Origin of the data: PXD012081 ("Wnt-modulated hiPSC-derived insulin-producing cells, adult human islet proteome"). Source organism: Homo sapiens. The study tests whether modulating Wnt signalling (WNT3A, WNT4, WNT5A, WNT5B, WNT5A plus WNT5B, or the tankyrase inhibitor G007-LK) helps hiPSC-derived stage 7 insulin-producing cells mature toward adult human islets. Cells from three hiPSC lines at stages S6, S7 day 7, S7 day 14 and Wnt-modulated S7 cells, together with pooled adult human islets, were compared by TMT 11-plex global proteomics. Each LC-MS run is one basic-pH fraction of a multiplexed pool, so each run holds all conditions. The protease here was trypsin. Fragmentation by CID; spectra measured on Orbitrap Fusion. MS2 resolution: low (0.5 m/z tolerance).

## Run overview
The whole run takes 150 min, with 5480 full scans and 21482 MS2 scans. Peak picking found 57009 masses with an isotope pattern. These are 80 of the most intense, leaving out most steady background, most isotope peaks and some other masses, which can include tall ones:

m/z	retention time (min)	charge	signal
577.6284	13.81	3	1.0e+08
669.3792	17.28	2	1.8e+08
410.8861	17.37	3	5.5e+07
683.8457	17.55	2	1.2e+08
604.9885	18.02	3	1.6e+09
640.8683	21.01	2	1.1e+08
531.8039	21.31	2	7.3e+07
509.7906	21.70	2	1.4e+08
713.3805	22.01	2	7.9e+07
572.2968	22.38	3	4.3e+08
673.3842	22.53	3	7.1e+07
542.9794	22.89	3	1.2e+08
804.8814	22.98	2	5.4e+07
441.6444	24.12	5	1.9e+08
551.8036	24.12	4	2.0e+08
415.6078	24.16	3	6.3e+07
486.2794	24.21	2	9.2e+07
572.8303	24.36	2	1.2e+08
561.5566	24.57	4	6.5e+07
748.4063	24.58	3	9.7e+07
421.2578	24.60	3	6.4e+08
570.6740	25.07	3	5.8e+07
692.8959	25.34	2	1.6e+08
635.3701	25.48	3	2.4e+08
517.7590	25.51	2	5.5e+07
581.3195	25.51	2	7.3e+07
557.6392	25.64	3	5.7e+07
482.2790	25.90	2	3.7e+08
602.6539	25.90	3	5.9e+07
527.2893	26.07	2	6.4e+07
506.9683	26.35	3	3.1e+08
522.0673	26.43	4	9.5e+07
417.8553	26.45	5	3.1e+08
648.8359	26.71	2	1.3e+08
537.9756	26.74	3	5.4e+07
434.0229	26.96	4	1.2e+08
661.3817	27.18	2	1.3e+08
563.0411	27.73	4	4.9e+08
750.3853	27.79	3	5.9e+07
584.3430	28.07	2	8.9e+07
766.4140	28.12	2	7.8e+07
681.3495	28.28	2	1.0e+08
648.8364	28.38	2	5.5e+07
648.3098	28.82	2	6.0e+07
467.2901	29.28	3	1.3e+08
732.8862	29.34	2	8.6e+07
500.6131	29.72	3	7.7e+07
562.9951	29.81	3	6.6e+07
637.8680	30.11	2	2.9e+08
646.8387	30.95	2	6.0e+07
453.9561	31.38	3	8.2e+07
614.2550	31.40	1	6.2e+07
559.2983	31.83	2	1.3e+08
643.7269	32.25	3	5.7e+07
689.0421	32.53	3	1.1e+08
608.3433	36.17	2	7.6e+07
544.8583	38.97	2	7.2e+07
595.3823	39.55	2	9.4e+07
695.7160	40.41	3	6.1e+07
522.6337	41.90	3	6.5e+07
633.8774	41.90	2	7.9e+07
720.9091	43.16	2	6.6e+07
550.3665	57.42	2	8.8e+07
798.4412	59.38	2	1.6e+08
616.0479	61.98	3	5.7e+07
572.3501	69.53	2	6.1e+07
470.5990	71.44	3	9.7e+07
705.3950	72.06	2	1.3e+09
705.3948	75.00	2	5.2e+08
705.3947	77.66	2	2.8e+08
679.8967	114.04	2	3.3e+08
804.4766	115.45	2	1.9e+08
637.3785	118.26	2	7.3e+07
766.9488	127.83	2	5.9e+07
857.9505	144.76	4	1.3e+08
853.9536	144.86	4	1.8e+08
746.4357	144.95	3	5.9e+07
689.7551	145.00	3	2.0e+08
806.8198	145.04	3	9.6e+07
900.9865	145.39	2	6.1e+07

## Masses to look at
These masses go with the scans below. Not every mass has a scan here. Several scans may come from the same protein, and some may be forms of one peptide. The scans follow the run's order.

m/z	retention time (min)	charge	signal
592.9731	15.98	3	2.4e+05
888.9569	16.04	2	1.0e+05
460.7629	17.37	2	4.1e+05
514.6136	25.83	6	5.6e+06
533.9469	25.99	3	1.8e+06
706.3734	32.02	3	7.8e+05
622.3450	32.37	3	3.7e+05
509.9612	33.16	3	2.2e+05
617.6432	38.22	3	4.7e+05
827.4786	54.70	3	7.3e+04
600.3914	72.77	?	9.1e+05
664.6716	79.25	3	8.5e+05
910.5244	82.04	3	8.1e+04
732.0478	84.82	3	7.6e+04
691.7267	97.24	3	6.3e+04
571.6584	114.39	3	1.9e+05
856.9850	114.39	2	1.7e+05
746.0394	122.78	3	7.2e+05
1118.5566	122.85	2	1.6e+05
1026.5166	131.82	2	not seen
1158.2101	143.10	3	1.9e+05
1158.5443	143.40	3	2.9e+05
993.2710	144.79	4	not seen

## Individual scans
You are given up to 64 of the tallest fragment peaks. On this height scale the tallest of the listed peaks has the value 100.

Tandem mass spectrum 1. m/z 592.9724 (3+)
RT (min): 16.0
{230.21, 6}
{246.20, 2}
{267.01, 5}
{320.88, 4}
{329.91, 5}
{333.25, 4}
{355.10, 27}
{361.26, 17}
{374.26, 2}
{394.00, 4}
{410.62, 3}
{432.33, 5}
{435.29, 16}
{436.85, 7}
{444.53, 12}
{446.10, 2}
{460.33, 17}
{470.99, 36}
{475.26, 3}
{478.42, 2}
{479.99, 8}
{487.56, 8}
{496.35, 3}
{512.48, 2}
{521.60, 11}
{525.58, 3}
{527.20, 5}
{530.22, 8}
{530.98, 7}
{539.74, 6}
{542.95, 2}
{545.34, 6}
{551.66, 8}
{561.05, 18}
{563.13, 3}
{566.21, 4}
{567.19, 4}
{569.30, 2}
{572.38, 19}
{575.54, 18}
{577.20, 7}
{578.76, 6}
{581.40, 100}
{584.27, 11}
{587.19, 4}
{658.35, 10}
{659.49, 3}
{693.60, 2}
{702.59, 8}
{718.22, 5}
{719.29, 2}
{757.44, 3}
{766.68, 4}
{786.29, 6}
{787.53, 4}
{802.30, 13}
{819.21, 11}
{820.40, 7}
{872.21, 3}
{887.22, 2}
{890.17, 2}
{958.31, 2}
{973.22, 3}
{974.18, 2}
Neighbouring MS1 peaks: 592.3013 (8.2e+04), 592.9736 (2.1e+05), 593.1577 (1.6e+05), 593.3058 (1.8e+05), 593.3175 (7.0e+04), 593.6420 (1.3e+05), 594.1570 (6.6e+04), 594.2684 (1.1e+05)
Suggested sequence: (tmt)-NNSLQTATENTQAR
Confidence: 99%
Protein: FK506-binding protein 15 (FKBP15, Q5T1M5)
Matched peaks: 246.20 is y2; 374.26 is y3; 444.53 is b6++; 470.99 is b7-H2O++; 475.26 is y4; 479.99 is b7++; 496.35 is y9++; 521.60 is b8-H2O++; 545.34 is b3; 551.66 is y10-H2O++ or y10-NH3++; 572.38 is y5-NH3; 658.35 is b4; 659.49 is b4 M+1; 702.59 is b11++; 718.22 is y6; 719.29 is y6 M+1; 786.29 is b5; 802.30 is b13++ or y7-NH3; 819.21 is y7; 820.40 is y7 M+1

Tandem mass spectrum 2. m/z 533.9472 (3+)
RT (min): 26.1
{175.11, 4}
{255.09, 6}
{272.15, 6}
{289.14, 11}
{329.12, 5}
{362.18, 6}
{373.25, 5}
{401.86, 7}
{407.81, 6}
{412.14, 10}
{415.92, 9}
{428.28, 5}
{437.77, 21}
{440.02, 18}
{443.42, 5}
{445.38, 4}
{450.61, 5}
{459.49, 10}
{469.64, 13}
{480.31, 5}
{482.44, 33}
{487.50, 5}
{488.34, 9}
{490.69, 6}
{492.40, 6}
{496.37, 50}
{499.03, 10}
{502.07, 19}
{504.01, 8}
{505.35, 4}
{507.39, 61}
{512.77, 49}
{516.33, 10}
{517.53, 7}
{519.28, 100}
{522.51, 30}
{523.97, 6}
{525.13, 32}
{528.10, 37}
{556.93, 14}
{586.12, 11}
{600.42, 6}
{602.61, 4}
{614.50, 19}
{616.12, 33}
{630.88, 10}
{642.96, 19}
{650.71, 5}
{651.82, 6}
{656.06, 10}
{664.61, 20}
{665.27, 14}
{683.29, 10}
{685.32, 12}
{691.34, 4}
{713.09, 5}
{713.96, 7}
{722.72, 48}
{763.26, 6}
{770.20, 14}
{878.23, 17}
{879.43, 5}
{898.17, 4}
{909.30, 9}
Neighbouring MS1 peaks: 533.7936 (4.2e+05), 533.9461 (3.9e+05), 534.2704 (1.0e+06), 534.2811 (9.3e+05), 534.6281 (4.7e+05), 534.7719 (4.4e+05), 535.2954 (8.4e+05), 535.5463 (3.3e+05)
Suggested sequence: (tmt)-RC(cam)GVQSFYTPR
Confidence: 99%
Protein: Centromere protein V (CENPV, Q7Z7K6)
Matched peaks: 175.11 is y1; 272.15 is y2; 373.25 is y3; 415.92 is b5++; 459.49 is b6++; 614.50 is b8++; 656.06 is b9-H2O++; 665.27 is b9++ or y5-H2O; 683.29 is y5; 685.32 is b4-NH3; 770.20 is y6

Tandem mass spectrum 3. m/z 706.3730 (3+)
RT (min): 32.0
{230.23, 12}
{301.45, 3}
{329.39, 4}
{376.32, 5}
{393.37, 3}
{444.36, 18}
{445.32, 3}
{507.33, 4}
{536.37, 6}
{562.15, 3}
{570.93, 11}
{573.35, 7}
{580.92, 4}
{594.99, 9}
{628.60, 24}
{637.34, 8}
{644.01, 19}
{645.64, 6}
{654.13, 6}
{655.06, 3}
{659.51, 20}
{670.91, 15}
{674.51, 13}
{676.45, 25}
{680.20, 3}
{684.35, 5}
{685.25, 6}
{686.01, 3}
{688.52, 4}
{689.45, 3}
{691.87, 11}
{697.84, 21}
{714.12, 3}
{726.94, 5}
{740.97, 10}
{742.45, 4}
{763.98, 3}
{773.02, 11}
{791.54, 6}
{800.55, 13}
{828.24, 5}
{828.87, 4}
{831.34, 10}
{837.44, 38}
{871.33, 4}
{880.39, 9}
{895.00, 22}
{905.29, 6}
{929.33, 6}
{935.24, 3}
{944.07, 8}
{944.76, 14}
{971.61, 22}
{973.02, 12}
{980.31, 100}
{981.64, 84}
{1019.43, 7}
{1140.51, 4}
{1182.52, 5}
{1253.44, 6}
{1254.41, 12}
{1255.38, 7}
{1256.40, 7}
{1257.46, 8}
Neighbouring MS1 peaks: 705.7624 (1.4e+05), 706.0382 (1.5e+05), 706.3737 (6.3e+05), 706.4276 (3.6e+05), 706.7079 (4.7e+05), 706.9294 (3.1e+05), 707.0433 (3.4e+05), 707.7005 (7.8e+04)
Suggested sequence: (tmt)-VDEEEK(tmt)EYTC(cam)K(tmt)
Confidence: 99%
Protein: Small subunit processome component 20 homolog (UTP20, O75691)
Matched peaks: 301.45 is a1; 329.39 is b1; 376.32 is y1; 444.36 is b2; 445.32 is b2 M+1; 536.37 is y2; 573.35 is b3; 594.99 is b6++; 637.34 is y3; 644.01 is y6++; 659.51 is b7++; 674.51 is a4; 684.35 is b4-H2O; 740.97 is b8++; 773.02 is y8++; 791.54 is b9++; 800.55 is y4; 831.34 is b5; 837.44 is y9++; 895.00 is y10++

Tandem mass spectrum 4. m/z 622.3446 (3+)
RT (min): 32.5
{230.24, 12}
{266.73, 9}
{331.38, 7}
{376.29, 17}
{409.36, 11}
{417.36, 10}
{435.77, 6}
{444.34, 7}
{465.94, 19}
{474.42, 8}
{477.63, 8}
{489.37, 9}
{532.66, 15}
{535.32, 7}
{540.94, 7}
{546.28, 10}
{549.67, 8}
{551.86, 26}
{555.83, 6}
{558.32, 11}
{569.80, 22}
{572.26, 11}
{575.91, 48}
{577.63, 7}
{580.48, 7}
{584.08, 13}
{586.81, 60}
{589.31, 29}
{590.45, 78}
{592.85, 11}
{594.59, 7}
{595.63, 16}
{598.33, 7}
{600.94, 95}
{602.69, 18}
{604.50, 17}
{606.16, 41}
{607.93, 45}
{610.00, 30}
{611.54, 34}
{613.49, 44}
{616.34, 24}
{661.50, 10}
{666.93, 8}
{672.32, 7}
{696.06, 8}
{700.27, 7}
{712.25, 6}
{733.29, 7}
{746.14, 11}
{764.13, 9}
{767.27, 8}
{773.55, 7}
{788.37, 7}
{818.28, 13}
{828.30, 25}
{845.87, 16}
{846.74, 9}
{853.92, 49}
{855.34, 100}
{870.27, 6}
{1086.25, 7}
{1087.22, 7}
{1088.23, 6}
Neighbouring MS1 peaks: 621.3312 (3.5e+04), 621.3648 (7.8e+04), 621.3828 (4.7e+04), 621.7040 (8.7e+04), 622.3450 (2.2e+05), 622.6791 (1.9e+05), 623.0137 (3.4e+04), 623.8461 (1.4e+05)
Suggested sequence: (tmt)-TLNMTTSPEEK(tmt)R
Confidence: 90%
Protein: GMP synthase [glutamine-hydrolyzing] (GMPS, P49915)
Matched peaks: 266.73 is y2++; 444.34 is b2; 558.32 is b3; 589.31 is y8++; 602.69 is b9++; 616.34 is parent-H2O+++; 661.50 is y3; 672.32 is b4-NH3; 845.87 is b11++

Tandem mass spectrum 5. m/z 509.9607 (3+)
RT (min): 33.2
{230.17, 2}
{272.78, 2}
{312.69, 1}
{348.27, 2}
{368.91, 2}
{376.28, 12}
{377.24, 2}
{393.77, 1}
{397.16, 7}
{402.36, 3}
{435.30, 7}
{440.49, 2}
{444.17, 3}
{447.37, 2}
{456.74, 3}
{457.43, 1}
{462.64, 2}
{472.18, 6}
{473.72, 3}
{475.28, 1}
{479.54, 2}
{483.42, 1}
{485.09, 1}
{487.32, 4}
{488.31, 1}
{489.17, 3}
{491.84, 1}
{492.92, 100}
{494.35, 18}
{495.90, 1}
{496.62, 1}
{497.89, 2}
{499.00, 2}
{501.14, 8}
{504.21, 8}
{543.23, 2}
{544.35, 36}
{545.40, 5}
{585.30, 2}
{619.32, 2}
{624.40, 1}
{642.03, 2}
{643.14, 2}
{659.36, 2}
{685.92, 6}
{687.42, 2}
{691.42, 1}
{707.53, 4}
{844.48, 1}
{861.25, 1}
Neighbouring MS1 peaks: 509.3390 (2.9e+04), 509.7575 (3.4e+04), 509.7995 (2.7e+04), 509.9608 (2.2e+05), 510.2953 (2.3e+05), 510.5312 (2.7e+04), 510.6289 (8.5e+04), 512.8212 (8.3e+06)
Suggested sequence: (tmt)-RAPWEDPAK(tmt)
Confidence: 99%
Protein: Neuron navigator 2 (NAV2, Q8IVL1)
Matched peaks: 376.28 is y1; 377.24 is y1 M+1; 435.30 is b5++; 492.92 is b6++; 504.21 is parent-H2O+++; 544.35 is y3; 545.40 is y3 M+1

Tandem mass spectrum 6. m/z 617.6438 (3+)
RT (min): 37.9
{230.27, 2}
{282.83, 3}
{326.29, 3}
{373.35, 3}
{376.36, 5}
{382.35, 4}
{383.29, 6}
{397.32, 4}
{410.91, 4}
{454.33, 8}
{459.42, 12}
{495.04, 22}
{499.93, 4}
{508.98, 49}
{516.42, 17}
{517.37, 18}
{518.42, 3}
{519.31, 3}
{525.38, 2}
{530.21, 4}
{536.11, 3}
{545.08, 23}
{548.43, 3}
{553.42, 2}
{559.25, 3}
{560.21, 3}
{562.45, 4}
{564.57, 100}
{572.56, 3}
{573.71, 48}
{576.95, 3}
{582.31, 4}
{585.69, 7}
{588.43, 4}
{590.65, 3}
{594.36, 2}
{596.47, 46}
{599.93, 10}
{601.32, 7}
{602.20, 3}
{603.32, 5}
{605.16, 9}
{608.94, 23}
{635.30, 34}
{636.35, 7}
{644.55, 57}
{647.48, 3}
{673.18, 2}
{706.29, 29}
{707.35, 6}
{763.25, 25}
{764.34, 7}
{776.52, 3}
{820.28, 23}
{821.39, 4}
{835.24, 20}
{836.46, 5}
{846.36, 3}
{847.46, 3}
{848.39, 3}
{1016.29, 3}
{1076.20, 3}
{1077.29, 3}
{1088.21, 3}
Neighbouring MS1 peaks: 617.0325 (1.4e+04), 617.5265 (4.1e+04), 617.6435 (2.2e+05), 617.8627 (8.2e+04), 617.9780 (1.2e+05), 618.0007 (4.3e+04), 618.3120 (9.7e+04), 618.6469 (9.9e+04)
Suggested sequence: (tmt)-ASEVM(ox)GPVEAAPEYR
Confidence: 99%
Protein: U4/U6 small nuclear ribonucleoprotein Prp31 (PRPF31, Q8WWY3)
Matched peaks: 459.42 is b7++; 508.98 is b8++; 516.42 is y9++; 517.37 is b3; 518.42 is b3 M+1; 545.08 is y10++; 564.57 is b9-H2O++ or y4; 573.71 is b9++; 599.93 is b10-H2O++; 608.94 is b10++; 635.30 is y5; 636.35 is y5 M+1; 644.55 is b11++; 706.29 is y6; 707.35 is y6 M+1; 763.25 is b5; 764.34 is b5 M+1; 820.28 is b6; 821.39 is b6 M+1; 835.24 is y7

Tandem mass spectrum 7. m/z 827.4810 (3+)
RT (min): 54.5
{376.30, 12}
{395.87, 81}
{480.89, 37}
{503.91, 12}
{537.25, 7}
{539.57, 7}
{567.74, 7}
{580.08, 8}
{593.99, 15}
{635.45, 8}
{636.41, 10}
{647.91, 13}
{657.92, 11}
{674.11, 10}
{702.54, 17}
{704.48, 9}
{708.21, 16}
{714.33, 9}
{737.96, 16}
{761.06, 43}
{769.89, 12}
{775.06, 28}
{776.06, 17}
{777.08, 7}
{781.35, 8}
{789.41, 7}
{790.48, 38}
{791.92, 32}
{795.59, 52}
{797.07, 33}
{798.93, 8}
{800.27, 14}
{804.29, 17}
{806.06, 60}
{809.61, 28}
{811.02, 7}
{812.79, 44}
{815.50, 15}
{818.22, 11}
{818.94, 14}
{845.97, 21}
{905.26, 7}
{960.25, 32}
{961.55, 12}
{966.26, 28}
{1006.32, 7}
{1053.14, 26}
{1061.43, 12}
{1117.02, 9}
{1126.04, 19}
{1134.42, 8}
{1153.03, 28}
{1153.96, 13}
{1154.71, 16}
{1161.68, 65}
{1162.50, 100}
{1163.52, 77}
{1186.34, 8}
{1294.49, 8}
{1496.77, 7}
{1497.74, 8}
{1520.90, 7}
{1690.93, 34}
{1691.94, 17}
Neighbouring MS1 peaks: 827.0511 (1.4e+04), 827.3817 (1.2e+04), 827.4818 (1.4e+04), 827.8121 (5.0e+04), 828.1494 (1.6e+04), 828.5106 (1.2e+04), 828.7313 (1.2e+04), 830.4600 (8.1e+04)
Suggested sequence: (tmt)-EK(tmt)EDLLC(cam)GATDGK(tmt)K(tmt)
Confidence: 99%
Protein: Cation-independent mannose-6-phosphate receptor (IGF2R, P11717)
Matched peaks: 376.30 is y1; 395.87 is y3++; 480.89 is b4++; 503.91 is y5++; 537.25 is b5++; 539.57 is y6++; 567.74 is y7++; 593.99 is b6++; 647.91 is y8++; 674.11 is b7++; 702.54 is b8++ or b13+++; 704.48 is y9++; 708.21 is y13+++; 737.96 is b9++; 761.06 is y10++; 790.48 is y3; 809.61 is y11-H2O++; 818.94 is y11++; 845.97 is b11++; 1061.43 is y13++; 1294.49 is y8; 1520.90 is y10; 1690.93 is b11; 1691.94 is b11 M+1

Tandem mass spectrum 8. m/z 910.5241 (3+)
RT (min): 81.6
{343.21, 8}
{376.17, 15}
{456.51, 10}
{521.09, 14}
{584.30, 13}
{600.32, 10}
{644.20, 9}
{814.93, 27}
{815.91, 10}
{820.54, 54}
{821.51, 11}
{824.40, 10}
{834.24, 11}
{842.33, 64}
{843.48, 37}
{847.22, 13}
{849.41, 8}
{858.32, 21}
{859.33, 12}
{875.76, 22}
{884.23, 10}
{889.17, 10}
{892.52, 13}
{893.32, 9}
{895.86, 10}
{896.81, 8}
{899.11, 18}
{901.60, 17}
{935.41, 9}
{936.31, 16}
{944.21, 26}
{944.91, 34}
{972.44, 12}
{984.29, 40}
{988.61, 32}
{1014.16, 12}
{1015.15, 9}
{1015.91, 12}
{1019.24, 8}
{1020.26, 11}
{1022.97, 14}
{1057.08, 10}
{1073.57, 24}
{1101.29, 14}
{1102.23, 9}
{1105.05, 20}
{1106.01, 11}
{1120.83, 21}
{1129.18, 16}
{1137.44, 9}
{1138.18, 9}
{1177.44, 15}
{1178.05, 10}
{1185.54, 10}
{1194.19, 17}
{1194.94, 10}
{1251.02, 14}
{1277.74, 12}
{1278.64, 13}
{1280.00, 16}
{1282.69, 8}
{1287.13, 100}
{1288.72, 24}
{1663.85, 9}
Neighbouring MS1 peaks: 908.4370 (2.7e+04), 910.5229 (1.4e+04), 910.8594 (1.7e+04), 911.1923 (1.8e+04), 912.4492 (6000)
Suggested sequence: (tmt)-LLQTTNNSPMNSK(tmt)PQQIK(tmt)
Confidence: 99%
Protein: GTP-binding protein 1 (GTPBP1, O00178)
Matched peaks: 343.21 is b1; 376.17 is y1; 584.30 is b3; 814.93 is y10++; 824.40 is y5-H2O; 842.33 is y5; 843.48 is y5 M+1; 849.41 is y11-H2O++; 858.32 is y11++; 935.41 is b13-H2O++; 944.91 is b13++; 972.44 is y13++; 984.29 is b14-H2O++; 1022.97 is y14++; 1057.08 is b15++; 1073.57 is y15++ or a8; 1137.44 is y16++; 1177.44 is b17++; 1194.19 is y17++; 1287.13 is y7

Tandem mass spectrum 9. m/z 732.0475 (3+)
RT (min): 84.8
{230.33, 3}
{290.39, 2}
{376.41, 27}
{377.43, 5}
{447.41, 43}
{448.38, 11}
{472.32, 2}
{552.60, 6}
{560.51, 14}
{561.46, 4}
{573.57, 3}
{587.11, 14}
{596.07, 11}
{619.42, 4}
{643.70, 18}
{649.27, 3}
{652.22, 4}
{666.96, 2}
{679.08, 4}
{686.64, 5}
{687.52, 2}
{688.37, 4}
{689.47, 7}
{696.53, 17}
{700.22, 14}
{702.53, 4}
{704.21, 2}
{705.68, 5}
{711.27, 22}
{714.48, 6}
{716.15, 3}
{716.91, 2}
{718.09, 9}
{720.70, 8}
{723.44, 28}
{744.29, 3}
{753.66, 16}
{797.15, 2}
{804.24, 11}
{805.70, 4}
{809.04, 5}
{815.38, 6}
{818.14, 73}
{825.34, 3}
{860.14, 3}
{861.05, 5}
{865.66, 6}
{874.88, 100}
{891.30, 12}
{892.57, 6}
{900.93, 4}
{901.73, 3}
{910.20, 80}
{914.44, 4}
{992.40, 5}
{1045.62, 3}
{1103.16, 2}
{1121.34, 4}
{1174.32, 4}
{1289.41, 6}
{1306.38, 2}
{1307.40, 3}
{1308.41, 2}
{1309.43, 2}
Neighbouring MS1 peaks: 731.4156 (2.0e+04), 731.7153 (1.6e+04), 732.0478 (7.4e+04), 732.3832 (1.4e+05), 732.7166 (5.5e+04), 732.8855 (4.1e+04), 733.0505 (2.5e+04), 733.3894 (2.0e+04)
Suggested sequence: (tmt)-HLEESYDSLSDELAK(tmt)
Confidence: 99%
Protein: Kinesin heavy chain isoform 5A (KIF5A, Q12840)
Matched peaks: 376.41 is y1; 377.43 is y1 M+1; 447.41 is y2; 448.38 is y2 M+1; 552.60 is b7++; 560.51 is y3; 561.46 is y3 M+1; 587.11 is b8-H2O++; 596.07 is b8++; 643.70 is b9-H2O++; 689.47 is y4; 753.66 is b11++; 804.24 is y5; 818.14 is b12++; 825.34 is b5; 874.88 is b13++; 891.30 is y6; 910.20 is b14++; 914.44 is y14++

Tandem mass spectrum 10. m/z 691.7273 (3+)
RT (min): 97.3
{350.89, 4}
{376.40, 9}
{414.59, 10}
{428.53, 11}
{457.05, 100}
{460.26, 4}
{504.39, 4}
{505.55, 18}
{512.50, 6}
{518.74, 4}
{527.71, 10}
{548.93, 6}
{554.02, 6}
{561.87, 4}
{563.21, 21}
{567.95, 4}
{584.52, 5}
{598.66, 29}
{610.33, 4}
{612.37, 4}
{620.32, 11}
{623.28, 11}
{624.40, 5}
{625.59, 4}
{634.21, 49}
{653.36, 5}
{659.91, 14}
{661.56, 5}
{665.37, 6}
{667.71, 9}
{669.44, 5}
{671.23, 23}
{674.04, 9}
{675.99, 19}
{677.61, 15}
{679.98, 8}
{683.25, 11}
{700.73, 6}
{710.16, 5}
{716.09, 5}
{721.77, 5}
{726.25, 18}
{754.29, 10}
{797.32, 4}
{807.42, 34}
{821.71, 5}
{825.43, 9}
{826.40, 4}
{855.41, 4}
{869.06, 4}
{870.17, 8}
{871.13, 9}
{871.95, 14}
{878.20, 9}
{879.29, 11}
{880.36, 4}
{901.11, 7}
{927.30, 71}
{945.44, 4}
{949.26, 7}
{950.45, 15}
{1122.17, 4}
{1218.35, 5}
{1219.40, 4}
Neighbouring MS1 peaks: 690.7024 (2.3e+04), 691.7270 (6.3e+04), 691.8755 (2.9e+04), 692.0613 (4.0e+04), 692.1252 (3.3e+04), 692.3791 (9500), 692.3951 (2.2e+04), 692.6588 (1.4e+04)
Suggested sequence: (tmt)-RIINEPTAAAIAYGLDR
Confidence: 99%
Protein: Heat shock 70 kDa protein 1A (HSPA1A, P0DMV8) (or a close relative)
Matched peaks: 428.53 is b5++; 460.26 is y4; 527.71 is b7++; 563.21 is b8++; 598.66 is b9++; 612.37 is b3; 623.28 is y5; 624.40 is y5 M+1; 634.21 is b10++; 726.25 is b4 or b12++; 807.42 is y7 or b13++; 855.41 is b5; 878.20 is y8; 949.26 is y9; 950.45 is b16++

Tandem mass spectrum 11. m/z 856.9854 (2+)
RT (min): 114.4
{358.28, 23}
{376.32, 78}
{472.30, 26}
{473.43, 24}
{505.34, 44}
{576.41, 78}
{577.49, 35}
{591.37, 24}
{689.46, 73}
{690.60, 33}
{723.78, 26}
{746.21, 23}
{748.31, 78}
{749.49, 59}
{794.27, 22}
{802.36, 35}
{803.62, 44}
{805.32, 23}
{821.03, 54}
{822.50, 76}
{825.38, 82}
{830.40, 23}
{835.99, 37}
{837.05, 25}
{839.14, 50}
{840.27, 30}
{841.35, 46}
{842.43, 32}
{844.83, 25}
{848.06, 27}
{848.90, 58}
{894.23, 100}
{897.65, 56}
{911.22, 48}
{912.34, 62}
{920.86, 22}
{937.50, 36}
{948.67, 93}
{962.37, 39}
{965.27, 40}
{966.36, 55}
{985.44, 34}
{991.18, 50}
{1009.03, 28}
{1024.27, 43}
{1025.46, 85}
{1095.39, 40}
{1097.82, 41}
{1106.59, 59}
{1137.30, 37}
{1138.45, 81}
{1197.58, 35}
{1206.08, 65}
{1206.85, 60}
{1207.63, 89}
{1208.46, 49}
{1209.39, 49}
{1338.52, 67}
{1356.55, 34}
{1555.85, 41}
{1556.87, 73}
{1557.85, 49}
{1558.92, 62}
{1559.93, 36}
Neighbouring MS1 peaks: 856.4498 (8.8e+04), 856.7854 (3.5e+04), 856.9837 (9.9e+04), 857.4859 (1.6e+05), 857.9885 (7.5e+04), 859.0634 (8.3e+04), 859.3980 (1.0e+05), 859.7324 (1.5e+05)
Suggested sequence: (tmt)-GANFEYIIAEK(tmt)
Confidence: 99%
Protein: Enoyl-CoA hydratase, mitochondrial (ECHS1, P30084)
Matched peaks: 358.28 is b2; 376.32 is y1; 472.30 is b3; 505.34 is y2; 576.41 is y3; 577.49 is y3 M+1; 591.37 is a4; 689.46 is y4; 690.60 is y4 M+1; 748.31 is b5; 802.36 is y5; 848.06 is parent-H2O++

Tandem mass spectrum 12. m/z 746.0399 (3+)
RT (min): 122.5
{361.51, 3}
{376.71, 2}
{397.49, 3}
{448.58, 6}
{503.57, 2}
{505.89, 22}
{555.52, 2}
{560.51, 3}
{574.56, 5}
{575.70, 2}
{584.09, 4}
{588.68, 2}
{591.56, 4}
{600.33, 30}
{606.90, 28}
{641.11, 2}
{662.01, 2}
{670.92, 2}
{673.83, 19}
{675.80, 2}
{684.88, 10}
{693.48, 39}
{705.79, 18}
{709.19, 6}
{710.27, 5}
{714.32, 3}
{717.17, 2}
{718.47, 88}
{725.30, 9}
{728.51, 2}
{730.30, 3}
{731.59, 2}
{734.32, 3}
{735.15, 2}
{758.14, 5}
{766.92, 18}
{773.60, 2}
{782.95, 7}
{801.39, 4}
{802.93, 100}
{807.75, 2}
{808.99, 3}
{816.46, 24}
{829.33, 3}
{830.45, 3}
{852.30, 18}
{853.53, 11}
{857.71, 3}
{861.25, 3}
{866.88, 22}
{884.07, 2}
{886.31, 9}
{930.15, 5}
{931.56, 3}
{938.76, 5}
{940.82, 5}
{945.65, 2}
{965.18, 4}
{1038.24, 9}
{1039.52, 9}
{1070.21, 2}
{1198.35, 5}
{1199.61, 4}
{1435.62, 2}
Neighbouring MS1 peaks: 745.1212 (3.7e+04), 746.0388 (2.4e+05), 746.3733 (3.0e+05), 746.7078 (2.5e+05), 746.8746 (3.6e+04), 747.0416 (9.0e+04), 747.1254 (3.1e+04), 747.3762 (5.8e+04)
Suggested sequence: (tmt)-C(cam)IAVEPGNQWFVTGSADR
Confidence: 99%
Protein: Pleiotropic regulator 1 (PLRG1, O43660)
Matched peaks: 361.51 is y3; 448.58 is y4; 574.56 is b3; 575.70 is b3 M+1; 584.09 is y10++; 673.83 is b4; 705.79 is y7; 709.19 is y13-H2O++; 802.93 is b5; 866.88 is b13++; 886.31 is b14-H2O++

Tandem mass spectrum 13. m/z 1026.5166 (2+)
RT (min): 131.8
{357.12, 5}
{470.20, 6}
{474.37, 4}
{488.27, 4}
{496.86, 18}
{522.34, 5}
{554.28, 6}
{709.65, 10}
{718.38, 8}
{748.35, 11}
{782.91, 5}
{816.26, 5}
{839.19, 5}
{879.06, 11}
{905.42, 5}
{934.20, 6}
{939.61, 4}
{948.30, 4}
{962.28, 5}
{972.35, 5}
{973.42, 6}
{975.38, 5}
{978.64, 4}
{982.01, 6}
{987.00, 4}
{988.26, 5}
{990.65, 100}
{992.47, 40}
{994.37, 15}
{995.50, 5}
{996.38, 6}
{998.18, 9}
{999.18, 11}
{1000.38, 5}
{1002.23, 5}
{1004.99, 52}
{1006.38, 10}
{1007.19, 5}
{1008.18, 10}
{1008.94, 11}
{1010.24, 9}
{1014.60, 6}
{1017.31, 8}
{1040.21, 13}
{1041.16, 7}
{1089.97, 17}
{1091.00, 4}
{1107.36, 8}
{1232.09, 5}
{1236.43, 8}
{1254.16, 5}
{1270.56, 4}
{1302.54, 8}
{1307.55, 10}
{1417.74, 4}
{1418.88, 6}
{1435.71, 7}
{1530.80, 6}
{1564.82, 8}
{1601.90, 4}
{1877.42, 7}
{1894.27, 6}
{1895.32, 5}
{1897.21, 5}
Suggested sequence: (ac)-MNSLEQAEDLK(tmt)AFER
Confidence: 99%
Protein: Nuclear envelope phosphatase-regulatory subunit 1 (CNEP1R1, Q8N9A8)
Matched peaks: 357.12 is b3-H2O; 470.20 is b4-H2O; 554.28 is y7++; 709.65 is y10-H2O++ or y10-NH3++; 718.38 is y10++; 782.91 is y11++; 816.26 is b7; 839.19 is y12++; 879.06 is y5; 975.38 is y6-NH3; 992.47 is y6; 1017.31 is parent-H2O++; 1107.36 is y7; 1236.43 is y8; 1307.55 is y9; 1417.74 is y10-H2O; 1435.71 is y10; 1530.80 is b11; 1564.82 is y11

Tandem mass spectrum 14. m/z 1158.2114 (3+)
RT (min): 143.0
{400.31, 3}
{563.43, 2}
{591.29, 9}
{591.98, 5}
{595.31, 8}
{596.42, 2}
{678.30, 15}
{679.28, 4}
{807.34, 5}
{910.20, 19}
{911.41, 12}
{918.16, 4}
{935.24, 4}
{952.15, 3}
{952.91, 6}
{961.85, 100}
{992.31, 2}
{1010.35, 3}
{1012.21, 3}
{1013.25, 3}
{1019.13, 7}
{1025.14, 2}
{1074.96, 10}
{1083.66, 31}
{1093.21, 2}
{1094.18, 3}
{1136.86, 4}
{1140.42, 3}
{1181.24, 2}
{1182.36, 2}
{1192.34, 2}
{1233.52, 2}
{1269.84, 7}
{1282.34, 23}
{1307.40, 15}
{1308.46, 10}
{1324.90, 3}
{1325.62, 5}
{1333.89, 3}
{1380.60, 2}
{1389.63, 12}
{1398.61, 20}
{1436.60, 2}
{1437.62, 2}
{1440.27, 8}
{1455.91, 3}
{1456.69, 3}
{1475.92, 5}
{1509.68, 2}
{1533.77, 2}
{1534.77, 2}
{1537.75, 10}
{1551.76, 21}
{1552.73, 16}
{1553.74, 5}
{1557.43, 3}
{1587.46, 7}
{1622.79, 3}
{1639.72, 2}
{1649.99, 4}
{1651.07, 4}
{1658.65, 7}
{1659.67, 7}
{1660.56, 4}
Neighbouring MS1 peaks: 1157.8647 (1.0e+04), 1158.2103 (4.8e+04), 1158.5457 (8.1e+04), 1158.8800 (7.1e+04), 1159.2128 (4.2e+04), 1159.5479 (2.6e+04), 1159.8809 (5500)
Suggested sequence: (tmt)-AVYDEQGTVDEDSPVLTQDRDWEAYWR
Confidence: 99%
Protein: DnaJ homolog subfamily C member 9 (DNAJC9, Q8WXX5)
Matched peaks: 400.31 is b2; 563.43 is b3; 591.29 is y8++; 595.31 is y4; 596.42 is y4 M+1; 678.30 is b4; 679.28 is b4 M+1; 807.34 is b5; 910.20 is y6; 935.24 is b6; 961.85 is y15++; 992.31 is b7; 1074.96 is y17-NH3++ or y17-H2O++; 1083.66 is y17++; 1269.84 is y21++; 1282.34 is b21++; 1307.40 is b10; 1308.46 is b10 M+1; 1333.89 is y22++; 1398.61 is y23++; 1436.60 is b11; 1437.62 is b11 M+1; 1455.91 is y24++; 1551.76 is b12; 1552.73 is b12 M+1; 1649.99 is b26++

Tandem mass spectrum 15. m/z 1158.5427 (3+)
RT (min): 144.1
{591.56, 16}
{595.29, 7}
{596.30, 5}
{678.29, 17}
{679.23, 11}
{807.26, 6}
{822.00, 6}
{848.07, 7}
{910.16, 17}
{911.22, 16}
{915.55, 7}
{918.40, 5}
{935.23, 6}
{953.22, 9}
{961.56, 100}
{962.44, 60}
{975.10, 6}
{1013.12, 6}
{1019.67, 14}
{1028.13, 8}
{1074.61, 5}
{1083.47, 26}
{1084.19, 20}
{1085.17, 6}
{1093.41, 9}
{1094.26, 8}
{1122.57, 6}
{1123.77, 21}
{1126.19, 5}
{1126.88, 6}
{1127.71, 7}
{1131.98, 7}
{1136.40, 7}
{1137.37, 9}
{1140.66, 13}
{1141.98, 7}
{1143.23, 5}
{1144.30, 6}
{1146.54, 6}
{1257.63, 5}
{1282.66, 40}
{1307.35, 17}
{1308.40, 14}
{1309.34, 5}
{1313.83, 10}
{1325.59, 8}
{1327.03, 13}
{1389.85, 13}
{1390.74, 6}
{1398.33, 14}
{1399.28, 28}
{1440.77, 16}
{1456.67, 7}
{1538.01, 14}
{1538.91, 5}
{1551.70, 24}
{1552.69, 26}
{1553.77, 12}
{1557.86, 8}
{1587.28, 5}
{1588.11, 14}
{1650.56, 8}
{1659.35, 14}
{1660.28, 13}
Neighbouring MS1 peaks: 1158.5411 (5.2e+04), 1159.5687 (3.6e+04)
Suggested sequence: (tmt)-AVYDEQGTVDEDSPVLTQDRDWEAYWR picked at isotope +1
Confidence: 60%
Could also be: (tmt)-AVYDEQGTVDEDSPVLTQ(deam)DRDWEAYWR (confidence 15%); other (confidence 25%)
Protein: DnaJ homolog subfamily C member 9 (DNAJC9, Q8WXX5), if the peptide is right
Matched peaks under the best match: 595.29 is y4; 678.29 is b4; 807.26 is b5; 910.16 is y6; 935.23 is b6; 961.56 is y15++; 1083.47 is y17++; 1093.41 is b8; 1094.26 is b8 M+1; 1131.98 is y18-H2O++; 1137.37 is b19-H2O++; 1146.54 is b19++; 1307.35 is b10; 1308.40 is b10 M+1; 1398.33 is y23++; 1551.70 is b12; 1552.69 is b12 M+1

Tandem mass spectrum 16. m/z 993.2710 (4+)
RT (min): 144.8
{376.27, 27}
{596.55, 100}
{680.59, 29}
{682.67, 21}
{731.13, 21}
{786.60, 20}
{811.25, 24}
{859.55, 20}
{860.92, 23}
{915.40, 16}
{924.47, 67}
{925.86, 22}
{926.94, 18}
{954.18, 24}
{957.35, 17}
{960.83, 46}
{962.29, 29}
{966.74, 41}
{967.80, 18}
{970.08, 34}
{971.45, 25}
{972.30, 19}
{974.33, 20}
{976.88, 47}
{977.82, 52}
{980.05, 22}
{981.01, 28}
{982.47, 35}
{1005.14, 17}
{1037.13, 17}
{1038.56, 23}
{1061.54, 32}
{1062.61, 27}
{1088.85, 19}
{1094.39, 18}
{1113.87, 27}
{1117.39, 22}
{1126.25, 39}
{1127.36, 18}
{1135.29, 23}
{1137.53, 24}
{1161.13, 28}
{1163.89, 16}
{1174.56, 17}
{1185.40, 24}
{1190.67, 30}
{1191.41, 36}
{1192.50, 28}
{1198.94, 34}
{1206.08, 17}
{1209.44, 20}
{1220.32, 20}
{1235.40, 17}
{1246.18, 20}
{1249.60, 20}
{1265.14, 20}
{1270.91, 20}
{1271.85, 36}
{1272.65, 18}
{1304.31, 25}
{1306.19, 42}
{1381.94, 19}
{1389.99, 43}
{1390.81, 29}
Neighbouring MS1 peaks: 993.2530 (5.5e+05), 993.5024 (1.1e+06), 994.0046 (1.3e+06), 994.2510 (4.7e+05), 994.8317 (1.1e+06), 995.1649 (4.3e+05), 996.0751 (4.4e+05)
Suggested sequence: (tmt)-K(tmt)FPVFNPATEEELC(cam)QVEEGDK(tmt)EDVDK(tmt) picked at isotope +1
Confidence: 90%
Protein: Aldehyde dehydrogenase 1A1 (ALDH1A1, P00352)
Matched peaks: 376.27 is y1; 596.55 is b6++ or y6++; 811.25 is y10++; 860.92 is y11++; 924.47 is b12++; 981.01 is b13++; 1005.14 is y13++; 1061.54 is y14++; 1088.85 is b22+++; 1126.25 is y15++; 1174.56 is b16++ or b6-NH3; 1190.67 is y16++; 1191.41 is y6; 1192.50 is y6 M+1; 1389.99 is y20++ or b20++

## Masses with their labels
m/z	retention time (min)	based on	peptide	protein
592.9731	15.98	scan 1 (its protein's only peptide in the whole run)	(tmt)-NNSLQTATENTQAR	FKBP15 (rests on one peptide)
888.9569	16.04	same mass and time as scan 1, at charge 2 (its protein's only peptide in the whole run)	(tmt)-NNSLQTATENTQAR	FKBP15 (rests on one peptide)
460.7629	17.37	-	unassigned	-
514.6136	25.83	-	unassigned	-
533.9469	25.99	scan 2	(tmt)-RC(cam)GVQSFYTPR	CENPV
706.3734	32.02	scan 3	(tmt)-VDEEEK(tmt)EYTC(cam)K(tmt)	UTP20
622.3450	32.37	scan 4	(tmt)-TLNMTTSPEEK(tmt)R	GMPS
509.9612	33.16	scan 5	(tmt)-RAPWEDPAK(tmt)	NAV2
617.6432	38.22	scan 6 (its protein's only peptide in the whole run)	(tmt)-ASEVM(ox)GPVEAAPEYR	PRPF31 (rests on one peptide)
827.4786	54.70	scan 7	(tmt)-EK(tmt)EDLLC(cam)GATDGK(tmt)K(tmt)	IGF2R
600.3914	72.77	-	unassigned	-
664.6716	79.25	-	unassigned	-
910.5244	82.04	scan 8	(tmt)-LLQTTNNSPMNSK(tmt)PQQIK(tmt)	GTPBP1
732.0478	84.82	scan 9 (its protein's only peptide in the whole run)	(tmt)-HLEESYDSLSDELAK(tmt)	KIF5A (rests on one peptide)
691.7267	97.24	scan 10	(tmt)-RIINEPTAAAIAYGLDR	HSPA1A (or a close relative)
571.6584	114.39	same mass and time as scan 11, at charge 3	(tmt)-GANFEYIIAEK(tmt)	ECHS1
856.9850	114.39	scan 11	(tmt)-GANFEYIIAEK(tmt)	ECHS1
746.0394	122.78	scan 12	(tmt)-C(cam)IAVEPGNQWFVTGSADR	PLRG1
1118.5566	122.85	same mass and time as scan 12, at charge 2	(tmt)-C(cam)IAVEPGNQWFVTGSADR	PLRG1
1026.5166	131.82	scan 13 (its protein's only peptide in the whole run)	(ac)-MNSLEQAEDLK(tmt)AFER	CNEP1R1 (rests on one peptide)
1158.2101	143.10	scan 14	(tmt)-AVYDEQGTVDEDSPVLTQDRDWEAYWR	DNAJC9
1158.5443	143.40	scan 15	(tmt)-AVYDEQGTVDEDSPVLTQDRDWEAYWR picked at isotope +1 (uncertain)	DNAJC9, if the peptide is right
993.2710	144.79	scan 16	(tmt)-K(tmt)FPVFNPATEEELC(cam)QVEEGDK(tmt)EDVDK(tmt) picked at isotope +1	ALDH1A1